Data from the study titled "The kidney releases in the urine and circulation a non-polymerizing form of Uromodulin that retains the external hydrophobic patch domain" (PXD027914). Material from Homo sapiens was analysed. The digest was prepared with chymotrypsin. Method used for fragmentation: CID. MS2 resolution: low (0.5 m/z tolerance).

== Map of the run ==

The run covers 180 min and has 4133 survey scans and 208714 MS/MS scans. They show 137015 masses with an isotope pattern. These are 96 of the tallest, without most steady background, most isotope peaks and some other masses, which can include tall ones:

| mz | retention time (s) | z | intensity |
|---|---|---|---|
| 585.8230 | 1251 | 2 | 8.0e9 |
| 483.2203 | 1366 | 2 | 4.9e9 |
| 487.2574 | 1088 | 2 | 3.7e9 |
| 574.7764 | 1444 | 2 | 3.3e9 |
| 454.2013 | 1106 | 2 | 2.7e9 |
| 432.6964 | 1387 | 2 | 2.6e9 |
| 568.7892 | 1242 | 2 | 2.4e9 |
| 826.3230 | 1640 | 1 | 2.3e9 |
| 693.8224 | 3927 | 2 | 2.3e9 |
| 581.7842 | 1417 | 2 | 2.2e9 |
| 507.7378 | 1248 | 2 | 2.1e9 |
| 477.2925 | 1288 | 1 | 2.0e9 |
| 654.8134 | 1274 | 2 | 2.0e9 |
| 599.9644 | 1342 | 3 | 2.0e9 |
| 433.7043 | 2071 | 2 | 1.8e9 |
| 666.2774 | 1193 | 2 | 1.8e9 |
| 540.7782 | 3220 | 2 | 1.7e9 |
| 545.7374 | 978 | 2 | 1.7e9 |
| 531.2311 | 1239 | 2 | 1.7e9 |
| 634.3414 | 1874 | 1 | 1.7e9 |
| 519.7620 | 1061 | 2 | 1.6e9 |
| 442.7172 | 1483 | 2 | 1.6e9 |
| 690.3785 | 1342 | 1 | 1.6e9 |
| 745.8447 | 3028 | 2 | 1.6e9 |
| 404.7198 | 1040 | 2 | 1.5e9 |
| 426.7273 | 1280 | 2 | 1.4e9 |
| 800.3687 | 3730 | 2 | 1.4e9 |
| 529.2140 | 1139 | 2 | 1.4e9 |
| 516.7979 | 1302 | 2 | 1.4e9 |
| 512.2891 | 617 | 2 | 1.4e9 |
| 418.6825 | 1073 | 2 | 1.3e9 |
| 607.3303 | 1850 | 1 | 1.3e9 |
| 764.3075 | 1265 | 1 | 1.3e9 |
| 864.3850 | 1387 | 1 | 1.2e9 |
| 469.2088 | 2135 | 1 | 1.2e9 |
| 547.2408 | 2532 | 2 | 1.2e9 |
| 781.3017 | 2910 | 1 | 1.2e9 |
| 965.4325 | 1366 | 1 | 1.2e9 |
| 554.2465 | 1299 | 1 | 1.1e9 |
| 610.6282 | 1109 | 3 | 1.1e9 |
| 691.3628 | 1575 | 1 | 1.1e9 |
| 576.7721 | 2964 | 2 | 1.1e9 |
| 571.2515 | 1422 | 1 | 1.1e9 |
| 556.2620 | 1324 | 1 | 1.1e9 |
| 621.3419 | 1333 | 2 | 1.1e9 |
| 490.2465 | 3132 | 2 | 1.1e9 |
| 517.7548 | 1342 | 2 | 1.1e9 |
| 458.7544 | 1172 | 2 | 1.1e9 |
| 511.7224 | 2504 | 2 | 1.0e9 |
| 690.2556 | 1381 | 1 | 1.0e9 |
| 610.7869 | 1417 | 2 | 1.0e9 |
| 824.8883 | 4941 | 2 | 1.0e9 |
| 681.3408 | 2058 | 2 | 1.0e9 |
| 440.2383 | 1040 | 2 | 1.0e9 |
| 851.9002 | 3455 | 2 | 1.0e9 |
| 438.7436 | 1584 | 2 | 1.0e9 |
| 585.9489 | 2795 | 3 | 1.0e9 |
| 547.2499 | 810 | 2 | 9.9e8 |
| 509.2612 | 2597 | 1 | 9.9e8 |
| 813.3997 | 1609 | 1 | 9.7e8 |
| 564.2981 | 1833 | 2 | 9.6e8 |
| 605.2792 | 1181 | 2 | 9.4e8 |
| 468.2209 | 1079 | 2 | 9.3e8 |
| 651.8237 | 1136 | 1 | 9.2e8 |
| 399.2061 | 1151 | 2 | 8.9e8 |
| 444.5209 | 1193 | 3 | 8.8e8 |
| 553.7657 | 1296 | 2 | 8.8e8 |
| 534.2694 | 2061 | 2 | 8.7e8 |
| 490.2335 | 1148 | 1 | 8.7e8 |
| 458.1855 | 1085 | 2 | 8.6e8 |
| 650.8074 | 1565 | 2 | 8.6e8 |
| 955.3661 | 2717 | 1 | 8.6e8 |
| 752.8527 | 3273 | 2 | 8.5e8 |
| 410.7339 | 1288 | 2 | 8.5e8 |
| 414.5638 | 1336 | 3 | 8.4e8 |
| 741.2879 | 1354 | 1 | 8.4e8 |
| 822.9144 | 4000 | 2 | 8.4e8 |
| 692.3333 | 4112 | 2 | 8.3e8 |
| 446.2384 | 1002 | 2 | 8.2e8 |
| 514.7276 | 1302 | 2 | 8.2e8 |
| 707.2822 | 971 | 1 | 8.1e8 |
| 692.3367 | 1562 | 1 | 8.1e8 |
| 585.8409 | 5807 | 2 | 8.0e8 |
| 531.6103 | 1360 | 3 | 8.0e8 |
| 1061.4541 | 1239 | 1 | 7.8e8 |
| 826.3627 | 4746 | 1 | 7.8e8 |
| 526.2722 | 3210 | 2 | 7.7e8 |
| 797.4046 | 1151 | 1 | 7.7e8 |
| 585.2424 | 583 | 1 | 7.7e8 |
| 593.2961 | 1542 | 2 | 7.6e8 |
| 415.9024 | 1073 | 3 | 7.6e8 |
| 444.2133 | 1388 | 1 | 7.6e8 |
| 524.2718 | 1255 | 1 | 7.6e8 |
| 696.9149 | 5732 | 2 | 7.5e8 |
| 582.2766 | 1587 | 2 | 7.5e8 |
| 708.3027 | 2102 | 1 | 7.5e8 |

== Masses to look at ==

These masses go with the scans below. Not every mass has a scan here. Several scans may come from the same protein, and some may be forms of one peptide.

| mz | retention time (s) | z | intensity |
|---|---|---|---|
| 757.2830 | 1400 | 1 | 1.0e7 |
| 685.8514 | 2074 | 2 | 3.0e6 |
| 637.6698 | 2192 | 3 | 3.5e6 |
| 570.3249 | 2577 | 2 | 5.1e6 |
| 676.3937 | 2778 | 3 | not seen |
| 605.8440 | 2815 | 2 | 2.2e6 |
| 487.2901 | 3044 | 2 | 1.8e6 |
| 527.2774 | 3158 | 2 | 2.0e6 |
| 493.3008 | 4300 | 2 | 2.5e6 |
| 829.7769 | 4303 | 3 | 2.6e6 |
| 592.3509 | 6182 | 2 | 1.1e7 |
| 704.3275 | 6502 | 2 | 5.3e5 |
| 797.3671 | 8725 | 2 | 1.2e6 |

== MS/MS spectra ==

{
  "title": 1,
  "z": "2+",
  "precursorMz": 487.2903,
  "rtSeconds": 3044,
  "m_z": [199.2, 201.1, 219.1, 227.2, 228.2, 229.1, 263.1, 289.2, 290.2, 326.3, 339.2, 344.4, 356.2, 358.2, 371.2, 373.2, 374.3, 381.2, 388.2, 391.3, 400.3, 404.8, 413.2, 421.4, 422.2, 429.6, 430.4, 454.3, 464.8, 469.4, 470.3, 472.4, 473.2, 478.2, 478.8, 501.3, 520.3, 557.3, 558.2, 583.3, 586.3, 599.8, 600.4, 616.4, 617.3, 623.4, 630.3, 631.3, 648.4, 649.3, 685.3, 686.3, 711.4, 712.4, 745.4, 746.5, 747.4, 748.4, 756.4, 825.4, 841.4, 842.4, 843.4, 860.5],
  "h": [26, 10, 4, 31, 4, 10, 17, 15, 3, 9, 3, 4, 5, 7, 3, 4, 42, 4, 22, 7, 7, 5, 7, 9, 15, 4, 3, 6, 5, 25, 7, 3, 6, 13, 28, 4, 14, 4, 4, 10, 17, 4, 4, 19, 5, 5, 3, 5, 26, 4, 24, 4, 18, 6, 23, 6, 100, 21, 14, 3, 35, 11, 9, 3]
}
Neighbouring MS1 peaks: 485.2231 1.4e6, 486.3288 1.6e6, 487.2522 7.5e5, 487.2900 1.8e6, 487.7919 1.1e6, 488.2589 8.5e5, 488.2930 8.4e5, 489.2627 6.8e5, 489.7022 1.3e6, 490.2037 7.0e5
Marked peaks: 199.2 a2+, 227.2 b2+, 263.1 y2+, 326.3 b3+, 373.2 y3-H2O+, 374.3 y6++, 391.3 y3+, 454.3 b4+, 478.2 prec-H2O++, 520.3 y4+, 583.3 b5+, 630.3 y5-H2O+, 631.3 y5-NH3+, 648.4 y5+, 649.3 y5+ isotope, 711.4 b6+, 712.4 b6+ isotope, 747.4 y6+, 748.4 y6+ isotope, 860.5 y7+
Best match: LIVQEKPF, very strong
From: Vascular cell adhesion protein 1 (VCAM1, P19320)

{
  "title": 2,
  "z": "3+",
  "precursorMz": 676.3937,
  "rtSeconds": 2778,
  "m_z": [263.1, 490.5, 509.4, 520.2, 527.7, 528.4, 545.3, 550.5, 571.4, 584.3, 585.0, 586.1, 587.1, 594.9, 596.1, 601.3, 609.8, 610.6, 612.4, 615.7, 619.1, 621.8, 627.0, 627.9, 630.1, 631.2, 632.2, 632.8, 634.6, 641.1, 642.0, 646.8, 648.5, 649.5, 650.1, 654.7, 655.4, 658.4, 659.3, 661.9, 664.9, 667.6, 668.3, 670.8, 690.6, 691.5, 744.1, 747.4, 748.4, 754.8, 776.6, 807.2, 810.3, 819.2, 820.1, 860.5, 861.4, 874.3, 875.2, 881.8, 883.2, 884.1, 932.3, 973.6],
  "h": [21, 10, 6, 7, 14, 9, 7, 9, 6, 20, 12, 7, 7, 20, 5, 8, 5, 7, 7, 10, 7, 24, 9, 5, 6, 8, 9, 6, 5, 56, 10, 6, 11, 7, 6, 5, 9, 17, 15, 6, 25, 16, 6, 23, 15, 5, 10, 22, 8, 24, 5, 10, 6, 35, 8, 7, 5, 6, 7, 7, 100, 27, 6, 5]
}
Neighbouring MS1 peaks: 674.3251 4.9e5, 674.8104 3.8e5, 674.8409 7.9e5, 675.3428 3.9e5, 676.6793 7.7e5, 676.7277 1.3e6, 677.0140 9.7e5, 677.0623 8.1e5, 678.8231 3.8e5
Relative to scan 1, the neutral mass is about 1053.59 Da heavier. Recurring here: that scan's y2+, y4+, y5+, y6+ and y7+.
Marked peaks: 263.1 y2+, 520.2 y4+, 584.3 b10++, 601.3 y10++, 641.1 b11++, 648.5 y5+, 690.6 b12++, 747.4 y6+, 748.4 y6+ isotope, 754.8 b13++, 819.2 b14++, 860.5 y7+, 883.2 b15++, 973.6 y8+
Best match: IGKNRKEVELIVQEKPF, very strong
From: Vascular cell adhesion protein 1 (VCAM1, P19320)

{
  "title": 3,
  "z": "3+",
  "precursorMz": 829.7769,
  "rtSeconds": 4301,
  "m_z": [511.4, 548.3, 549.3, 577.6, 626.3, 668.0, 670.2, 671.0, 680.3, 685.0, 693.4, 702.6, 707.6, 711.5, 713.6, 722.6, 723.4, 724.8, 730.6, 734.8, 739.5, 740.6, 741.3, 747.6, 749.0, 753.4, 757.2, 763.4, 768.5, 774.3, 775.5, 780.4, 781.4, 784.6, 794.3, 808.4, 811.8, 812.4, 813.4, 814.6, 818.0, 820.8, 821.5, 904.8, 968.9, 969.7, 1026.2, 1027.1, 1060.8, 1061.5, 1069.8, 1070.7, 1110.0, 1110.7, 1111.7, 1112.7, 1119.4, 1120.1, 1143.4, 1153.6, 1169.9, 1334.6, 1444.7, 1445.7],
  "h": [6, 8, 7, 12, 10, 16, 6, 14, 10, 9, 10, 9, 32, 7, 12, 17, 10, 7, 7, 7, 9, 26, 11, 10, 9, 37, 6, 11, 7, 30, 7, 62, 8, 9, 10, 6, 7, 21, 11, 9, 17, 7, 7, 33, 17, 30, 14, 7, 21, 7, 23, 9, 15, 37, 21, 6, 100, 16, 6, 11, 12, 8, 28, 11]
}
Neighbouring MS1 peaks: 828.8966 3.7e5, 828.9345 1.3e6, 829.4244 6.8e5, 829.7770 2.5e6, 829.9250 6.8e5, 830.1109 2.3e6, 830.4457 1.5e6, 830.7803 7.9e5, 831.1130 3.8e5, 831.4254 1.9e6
Marked peaks: 577.6 b11++, 626.3 b12++, 668.0 y13++, 680.3 y7+, 713.6 b21+++, 740.6 b7+, 763.4 y22+++, 774.3 y15++, 780.4 b23+++, 808.4 y8+, 818.0 y16++, 904.8 b17++, 968.9 b18++, 1026.2 b20++, 1069.8 b21++, 1119.4 b22++, 1153.6 b11+, 1169.9 b23++, 1334.6 y13+
Best match: ISPKNTVISVNPSTKLQEGGSVTM, very strong
From: Vascular cell adhesion protein 1 (VCAM1, P19320)

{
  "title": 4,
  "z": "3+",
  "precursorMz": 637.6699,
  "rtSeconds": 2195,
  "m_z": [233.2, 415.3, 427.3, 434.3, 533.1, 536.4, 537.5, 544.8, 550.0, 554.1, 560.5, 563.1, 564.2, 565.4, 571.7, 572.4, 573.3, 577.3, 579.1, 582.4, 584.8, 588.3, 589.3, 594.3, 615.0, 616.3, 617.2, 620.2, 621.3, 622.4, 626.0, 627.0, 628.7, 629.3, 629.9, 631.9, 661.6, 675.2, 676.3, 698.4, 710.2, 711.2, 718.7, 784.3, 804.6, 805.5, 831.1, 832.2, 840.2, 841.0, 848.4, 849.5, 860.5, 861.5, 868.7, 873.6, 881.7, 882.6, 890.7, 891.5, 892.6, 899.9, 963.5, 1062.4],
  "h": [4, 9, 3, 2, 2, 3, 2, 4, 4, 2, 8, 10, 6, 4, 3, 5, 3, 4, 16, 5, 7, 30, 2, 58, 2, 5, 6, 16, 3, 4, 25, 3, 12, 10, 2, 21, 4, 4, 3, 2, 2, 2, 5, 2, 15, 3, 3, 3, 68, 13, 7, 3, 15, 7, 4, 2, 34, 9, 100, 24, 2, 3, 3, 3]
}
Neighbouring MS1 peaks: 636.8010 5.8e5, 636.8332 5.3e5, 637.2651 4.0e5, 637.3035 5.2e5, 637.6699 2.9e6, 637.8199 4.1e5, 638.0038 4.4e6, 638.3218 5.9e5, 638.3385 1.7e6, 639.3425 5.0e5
Marked peaks: 233.2 y2+, 550.0 b10++, 563.1 y6+, 572.4 b5+, 584.8 y11++, 594.3 b17+++, 631.9 prec-H2O+++, 804.6 b15++, 840.2 b16++, 848.4 y16++, 881.7 b17-H2O++, 890.7 b17++
Best match: SKKLDNGNLQHLSGN[Deamidated]ATL, moderate; else SKKLDN[Deamidated]GNLQHLSGNATL, very weak
From: Vascular cell adhesion protein 1 (VCAM1, P19320)

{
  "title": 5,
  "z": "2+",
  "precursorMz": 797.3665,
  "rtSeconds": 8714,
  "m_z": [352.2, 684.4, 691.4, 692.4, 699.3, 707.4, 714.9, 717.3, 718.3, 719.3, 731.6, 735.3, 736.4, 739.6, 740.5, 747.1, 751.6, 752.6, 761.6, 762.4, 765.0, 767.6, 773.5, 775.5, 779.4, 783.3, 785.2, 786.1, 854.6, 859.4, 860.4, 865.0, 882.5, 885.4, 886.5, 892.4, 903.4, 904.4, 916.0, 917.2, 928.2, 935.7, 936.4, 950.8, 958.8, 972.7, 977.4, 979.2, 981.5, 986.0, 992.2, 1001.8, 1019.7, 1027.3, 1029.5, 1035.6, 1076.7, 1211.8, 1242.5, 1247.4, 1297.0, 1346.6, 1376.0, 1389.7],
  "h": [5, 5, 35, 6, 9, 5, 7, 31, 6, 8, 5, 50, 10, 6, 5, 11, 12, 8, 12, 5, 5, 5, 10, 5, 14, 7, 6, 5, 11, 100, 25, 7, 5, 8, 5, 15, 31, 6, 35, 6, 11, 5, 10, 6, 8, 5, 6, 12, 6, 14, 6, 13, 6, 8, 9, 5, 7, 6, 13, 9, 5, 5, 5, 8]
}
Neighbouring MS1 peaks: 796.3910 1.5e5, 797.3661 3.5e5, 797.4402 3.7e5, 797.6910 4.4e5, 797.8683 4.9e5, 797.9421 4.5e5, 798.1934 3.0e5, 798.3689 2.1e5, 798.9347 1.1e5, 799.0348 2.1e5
Marked peaks: 352.2 y2+, 691.4 y5+, 692.4 y5+ isotope, 717.3 b7-H2O+, 735.3 b7+, 736.4 b7+ isotope, 762.4 y6+, 859.4 y7+, 860.4 y7+ isotope, 885.4 b9-H2O+, 886.5 b9-H2O+ isotope, 903.4 b9+, 904.4 b9+ isotope, 1029.5 y9+, 1242.5 b12+, 1389.7 b13+
Best match: TC[Carbamidomethyl]SSEGLPAPEIFW, very strong
From: Vascular cell adhesion protein 1 (VCAM1, P19320)

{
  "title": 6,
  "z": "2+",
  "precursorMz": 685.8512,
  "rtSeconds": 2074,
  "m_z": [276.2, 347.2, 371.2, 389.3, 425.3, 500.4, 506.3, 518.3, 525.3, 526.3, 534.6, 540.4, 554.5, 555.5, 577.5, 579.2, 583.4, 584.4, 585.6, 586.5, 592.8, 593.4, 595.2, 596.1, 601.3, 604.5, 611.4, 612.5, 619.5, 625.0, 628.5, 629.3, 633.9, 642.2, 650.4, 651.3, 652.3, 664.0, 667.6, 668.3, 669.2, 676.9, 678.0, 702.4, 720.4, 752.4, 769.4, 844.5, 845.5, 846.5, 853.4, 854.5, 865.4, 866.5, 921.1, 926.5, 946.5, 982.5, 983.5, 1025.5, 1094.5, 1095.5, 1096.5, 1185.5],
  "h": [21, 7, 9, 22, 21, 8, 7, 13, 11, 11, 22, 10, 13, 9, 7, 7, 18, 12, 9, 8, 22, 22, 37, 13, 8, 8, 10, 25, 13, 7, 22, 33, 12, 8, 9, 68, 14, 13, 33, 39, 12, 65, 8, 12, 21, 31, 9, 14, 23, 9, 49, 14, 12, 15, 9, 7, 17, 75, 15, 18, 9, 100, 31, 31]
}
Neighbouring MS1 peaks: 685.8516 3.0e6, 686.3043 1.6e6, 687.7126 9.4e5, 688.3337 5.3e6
Marked peaks: 276.2 b2+, 371.2 b3-H2O+, 389.3 b3+, 425.3 y3+, 500.4 b4-H2O+, 518.3 b4+, 595.2 b10++, 601.3 b5-H2O+, 612.5 y10++, 619.5 b5+, 651.3 y5+, 652.3 y5+ isotope, 676.9 prec-H2O++, 702.4 b6-H2O+, 720.4 b6+, 752.4 y6+, 853.4 y7+, 854.5 y7+ isotope, 946.5 b8+, 982.5 y8+, 983.5 y8+ isotope, 1095.5 y9+, 1096.5 y9+ isotope
Best match: FKIETTPESRY, very strong
From: Vascular cell adhesion protein 1 (VCAM1, P19320)

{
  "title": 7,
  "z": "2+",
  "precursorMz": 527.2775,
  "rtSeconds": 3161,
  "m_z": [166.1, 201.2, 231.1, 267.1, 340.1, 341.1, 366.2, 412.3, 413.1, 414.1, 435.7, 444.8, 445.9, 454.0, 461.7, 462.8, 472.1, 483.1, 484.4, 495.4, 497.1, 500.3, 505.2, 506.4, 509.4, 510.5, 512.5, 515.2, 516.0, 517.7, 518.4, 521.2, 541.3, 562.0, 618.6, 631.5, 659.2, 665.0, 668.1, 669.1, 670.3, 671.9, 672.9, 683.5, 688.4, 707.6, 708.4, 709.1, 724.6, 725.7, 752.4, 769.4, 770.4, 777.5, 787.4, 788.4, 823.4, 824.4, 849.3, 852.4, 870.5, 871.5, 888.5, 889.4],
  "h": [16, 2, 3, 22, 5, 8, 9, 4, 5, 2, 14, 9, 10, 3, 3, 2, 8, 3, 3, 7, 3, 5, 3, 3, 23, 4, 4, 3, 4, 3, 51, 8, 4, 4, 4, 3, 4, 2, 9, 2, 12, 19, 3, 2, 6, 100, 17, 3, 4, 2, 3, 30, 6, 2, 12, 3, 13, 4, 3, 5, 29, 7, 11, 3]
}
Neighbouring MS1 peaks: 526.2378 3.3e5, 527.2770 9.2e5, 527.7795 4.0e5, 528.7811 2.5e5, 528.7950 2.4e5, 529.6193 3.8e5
Marked peaks: 166.1 y1+, 231.1 b2+, 267.1 y2+, 341.1 b3-H2O+, 366.2 y3+, 444.8 b8++, 518.4 prec-H2O++, 541.3 b5-H2O+, 670.3 b6-H2O+, 688.4 b6+, 769.4 b7-H2O+, 787.4 b7+, 788.4 b7+ isotope, 823.4 y7+, 824.4 y7+ isotope, 870.5 b8-H2O+, 888.5 b8+, 889.4 b8+ isotope
Best match: ETKSLEVTF, very strong
From: Vascular cell adhesion protein 1 (VCAM1, P19320)

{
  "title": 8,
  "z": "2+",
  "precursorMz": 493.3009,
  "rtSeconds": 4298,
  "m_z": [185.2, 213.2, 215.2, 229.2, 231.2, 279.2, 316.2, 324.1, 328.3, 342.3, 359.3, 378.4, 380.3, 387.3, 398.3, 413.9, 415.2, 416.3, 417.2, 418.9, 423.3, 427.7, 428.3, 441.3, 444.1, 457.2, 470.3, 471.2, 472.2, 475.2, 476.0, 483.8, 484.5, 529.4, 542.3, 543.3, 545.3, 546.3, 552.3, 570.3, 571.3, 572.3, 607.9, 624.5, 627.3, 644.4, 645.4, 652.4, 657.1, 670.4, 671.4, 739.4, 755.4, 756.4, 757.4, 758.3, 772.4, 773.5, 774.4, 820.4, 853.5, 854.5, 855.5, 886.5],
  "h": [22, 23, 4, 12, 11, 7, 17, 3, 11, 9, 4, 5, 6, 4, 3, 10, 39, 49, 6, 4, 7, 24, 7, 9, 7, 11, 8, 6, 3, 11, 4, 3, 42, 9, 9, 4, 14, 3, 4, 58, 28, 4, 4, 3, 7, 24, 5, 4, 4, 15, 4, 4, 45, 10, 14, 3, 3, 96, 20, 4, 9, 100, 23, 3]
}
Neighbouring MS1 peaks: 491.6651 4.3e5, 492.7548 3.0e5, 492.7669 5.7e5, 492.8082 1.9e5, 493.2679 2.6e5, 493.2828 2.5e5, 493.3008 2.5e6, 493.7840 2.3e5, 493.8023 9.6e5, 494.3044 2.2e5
Marked peaks: 185.2 a2+, 213.2 b2+, 231.2 y2+, 324.1 b3-H2O+, 342.3 b3+, 359.3 y3+, 387.3 y7++, 398.3 y4-H2O+, 416.3 y4+, 417.2 y4+ isotope, 457.2 b4+, 484.5 prec-H2O++, 529.4 y5+, 542.3 a5+, 552.3 b5-H2O+, 570.3 b5+, 571.3 b5+ isotope, 644.4 y6+, 645.4 y6+ isotope, 755.4 b7+, 773.5 y7+, 774.4 y7+ isotope, 854.5 b8+, 855.5 b8+ isotope, 886.5 y8+
Best match: VIEDIGKVL, very strong
From: Vascular cell adhesion protein 1 (VCAM1, P19320)

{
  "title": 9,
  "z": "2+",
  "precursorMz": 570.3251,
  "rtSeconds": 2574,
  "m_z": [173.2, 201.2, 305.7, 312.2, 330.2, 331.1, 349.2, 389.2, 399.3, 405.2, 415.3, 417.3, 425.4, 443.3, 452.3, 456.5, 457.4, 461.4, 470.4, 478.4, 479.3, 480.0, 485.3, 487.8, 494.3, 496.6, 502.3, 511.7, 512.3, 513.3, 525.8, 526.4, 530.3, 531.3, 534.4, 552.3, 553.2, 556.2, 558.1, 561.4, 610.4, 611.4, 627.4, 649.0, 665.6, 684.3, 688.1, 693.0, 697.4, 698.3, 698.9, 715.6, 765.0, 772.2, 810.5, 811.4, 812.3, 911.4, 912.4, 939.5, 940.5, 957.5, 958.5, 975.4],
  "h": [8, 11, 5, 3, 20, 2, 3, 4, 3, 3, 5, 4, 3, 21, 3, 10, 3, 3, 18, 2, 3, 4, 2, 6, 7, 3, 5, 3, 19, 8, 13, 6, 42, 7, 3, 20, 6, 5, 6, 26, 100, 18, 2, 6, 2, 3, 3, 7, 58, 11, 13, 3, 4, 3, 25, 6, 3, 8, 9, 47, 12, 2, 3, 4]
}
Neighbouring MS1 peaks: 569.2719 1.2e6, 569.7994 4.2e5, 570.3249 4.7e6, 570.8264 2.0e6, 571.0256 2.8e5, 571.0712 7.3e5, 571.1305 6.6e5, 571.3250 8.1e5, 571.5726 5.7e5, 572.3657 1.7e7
Marked peaks: 173.2 a2+, 201.2 b2+, 305.7 y6++, 312.2 b3-H2O+, 330.2 b3+, 349.2 y7++, 415.3 a4+, 425.4 b4-H2O+, 443.3 b4+, 456.5 y4+, 457.4 y4+ isotope, 470.4 y9++, 502.3 a5+, 512.3 b5-H2O+, 525.8 b10++, 530.3 b5+, 531.3 b5+ isotope, 561.4 prec-H2O++, 610.4 y6+, 611.4 y6+ isotope, 627.4 b6+, 684.3 b7+, 697.4 y7+, 698.3 y7+ isotope, 810.5 y8+, 811.4 y8+ isotope, 939.5 y9+, 940.5 y9+ isotope
Best match: TVEISPGPRIA, very strong
From: Vascular cell adhesion protein 1 (VCAM1, P19320)

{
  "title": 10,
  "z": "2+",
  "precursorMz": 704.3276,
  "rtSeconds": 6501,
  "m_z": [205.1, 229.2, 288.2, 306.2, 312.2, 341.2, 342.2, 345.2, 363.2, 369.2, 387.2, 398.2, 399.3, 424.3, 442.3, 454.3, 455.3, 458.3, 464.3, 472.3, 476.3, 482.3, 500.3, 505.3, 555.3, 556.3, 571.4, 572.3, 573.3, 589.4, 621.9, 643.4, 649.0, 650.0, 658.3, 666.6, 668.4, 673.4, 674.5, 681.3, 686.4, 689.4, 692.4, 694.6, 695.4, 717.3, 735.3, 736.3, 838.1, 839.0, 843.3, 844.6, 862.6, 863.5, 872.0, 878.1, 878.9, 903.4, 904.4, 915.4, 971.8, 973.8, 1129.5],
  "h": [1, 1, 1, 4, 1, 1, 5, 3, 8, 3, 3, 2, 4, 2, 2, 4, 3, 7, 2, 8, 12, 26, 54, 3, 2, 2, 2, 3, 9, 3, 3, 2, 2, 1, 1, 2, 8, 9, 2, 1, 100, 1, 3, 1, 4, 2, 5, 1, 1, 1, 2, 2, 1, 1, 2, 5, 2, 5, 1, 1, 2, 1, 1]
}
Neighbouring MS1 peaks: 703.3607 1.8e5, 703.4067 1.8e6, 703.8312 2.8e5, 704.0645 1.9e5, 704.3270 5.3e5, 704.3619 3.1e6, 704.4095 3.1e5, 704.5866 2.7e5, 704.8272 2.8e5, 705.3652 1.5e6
Relative to scan 5, this peptide measures about 186.08 Da lighter. The peaks in common include scan 5's b7+ and b9+. Shifted by that mass: that scan's y5+ to 505.3 (y4+ here), y7+ to 673.4 (y6+ here).
Marked peaks: 505.3 y4+, 673.4 y6+, 674.5 y6+ isotope, 695.4 prec-H2O++, 717.3 b7-H2O+, 735.3 b7+, 736.3 b7+ isotope, 903.4 b9+, 904.4 b9+ isotope
Best match: TC[Carbamidomethyl]SSEGLPAPEIF, moderate
From: Vascular cell adhesion protein 1 (VCAM1, P19320), if the peptide is right

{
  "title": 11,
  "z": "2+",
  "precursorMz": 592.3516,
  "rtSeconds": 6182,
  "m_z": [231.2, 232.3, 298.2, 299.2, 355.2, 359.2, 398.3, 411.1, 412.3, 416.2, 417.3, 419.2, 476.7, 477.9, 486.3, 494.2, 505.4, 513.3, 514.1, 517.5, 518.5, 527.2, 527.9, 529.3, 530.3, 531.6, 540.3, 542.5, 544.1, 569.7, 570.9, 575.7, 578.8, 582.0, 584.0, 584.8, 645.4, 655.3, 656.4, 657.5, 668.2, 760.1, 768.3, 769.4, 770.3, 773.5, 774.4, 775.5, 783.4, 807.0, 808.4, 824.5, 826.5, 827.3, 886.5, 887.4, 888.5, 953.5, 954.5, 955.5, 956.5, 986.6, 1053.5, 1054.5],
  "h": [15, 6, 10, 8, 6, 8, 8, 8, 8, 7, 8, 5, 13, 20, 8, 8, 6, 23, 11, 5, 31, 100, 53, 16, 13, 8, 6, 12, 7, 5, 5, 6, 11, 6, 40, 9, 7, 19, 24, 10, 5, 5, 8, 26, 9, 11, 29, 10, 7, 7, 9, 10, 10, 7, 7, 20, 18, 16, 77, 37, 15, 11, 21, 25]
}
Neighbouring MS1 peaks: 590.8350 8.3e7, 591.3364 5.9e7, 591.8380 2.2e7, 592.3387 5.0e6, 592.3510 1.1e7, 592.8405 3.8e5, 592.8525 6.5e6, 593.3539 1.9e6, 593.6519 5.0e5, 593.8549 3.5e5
Against scan 8, the neutral mass is about 198.10 Da heavier. Shared peaks include that scan's y2+, y3+, y4+, y5+, y7+ and y8+. Shifted by that mass: that scan's b2+ to 411.1 (b4+ here), b3+ to 540.3 (b5+ here), b4+ to 655.3 (b6+ here), b5+ to 768.3 (b7+ here), b7+ to 953.5 (b9+ here).
Marked peaks: 231.2 y2+, 298.2 b3+, 359.2 y3+, 398.3 y4-H2O+, 411.1 b4+, 416.2 y4+, 527.2 b10++, 529.3 y5+, 540.3 b5+, 655.3 b6+, 768.3 b7+, 773.5 y7+, 886.5 y8+, 953.5 b9+
Best match: TPVIEDIGKVL, very strong
From: Vascular cell adhesion protein 1 (VCAM1, P19320)

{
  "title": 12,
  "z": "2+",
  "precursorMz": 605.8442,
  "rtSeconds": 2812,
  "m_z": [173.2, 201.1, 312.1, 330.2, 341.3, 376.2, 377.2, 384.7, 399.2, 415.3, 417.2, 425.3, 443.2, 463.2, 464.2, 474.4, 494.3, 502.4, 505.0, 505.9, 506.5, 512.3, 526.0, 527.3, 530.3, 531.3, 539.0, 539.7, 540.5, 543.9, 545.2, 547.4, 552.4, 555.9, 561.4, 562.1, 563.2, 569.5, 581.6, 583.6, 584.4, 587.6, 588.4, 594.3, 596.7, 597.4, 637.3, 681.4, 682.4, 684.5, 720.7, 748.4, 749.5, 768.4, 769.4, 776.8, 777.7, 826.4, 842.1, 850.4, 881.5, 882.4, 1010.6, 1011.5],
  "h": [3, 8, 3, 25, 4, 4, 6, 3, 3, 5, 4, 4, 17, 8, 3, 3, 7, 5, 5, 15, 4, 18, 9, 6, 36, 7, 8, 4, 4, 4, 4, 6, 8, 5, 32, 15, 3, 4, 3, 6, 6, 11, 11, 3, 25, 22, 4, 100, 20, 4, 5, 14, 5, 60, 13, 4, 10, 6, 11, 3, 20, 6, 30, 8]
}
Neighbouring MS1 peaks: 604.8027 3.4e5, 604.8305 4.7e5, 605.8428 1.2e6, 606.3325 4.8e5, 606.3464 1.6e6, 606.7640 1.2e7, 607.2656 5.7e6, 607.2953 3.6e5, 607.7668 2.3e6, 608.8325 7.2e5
Relative to scan 9, this peptide measures about 71.04 Da heavier. The peaks in common include that scan's b2+, b3+, b4+, b5+ and b10++. Moved by the same mass, divided by the ion's charge: scan 9's y4+ to 527.3 (y5+ here), y6+ to 681.4 (y7+ here), y6++ to 341.3 (y7++ here), y7+ to 768.4 (y8+ here), y8+ to 881.5 (y9+ here).
Marked peaks: 173.2 a2+, 201.1 b2+, 312.1 b3-H2O+, 330.2 b3+, 341.3 y7++, 415.3 a4+, 425.3 b4-H2O+, 443.2 b4+, 502.4 a5+, 505.9 y10++, 512.3 b5-H2O+, 526.0 b10++, 527.3 y5+, 530.3 b5+, 531.3 b5+ isotope, 561.4 b11++, 584.4 y6+, 596.7 prec-H2O++, 681.4 y7+, 682.4 y7+ isotope, 768.4 y8+, 769.4 y8+ isotope, 881.5 y9+, 882.4 y9+ isotope, 1010.6 y10+, 1011.5 y10+ isotope
Best match: TVEISPGPRIAA, very strong
From: Vascular cell adhesion protein 1 (VCAM1, P19320)

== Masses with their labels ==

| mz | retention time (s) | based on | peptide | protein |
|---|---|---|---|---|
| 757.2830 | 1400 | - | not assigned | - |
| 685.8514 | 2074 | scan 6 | FKIETTPESRY | VCAM1 |
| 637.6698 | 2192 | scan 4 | SKKLDNGNLQHLSGN[Deamidated]ATL (site uncertain) | VCAM1 |
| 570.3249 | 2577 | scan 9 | TVEISPGPRIA | VCAM1 |
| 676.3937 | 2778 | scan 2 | IGKNRKEVELIVQEKPF | VCAM1 |
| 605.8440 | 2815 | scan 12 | TVEISPGPRIAA | VCAM1 |
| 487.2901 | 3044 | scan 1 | LIVQEKPF | VCAM1 |
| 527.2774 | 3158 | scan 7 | ETKSLEVTF | VCAM1 |
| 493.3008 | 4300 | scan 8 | VIEDIGKVL | VCAM1 |
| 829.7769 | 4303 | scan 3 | ISPKNTVISVNPSTKLQEGGSVTM | VCAM1 |
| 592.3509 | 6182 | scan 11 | TPVIEDIGKVL | VCAM1 |
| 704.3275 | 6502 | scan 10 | TC[Carbamidomethyl]SSEGLPAPEIF (uncertain) | VCAM1, if the peptide is right |
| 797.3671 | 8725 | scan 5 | TC[Carbamidomethyl]SSEGLPAPEIFW | VCAM1 |

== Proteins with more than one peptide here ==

- Scans 1, 2, 3, 4, 5, 6, 7, 8, 9, 11 and 12: 11 peptides of Vascular cell adhesion protein 1 (VCAM1, P19320). These scans cover residues 25-35, 174-193, 221-276 and 297-325 of its 739 residues. Scan 10 may belong here too.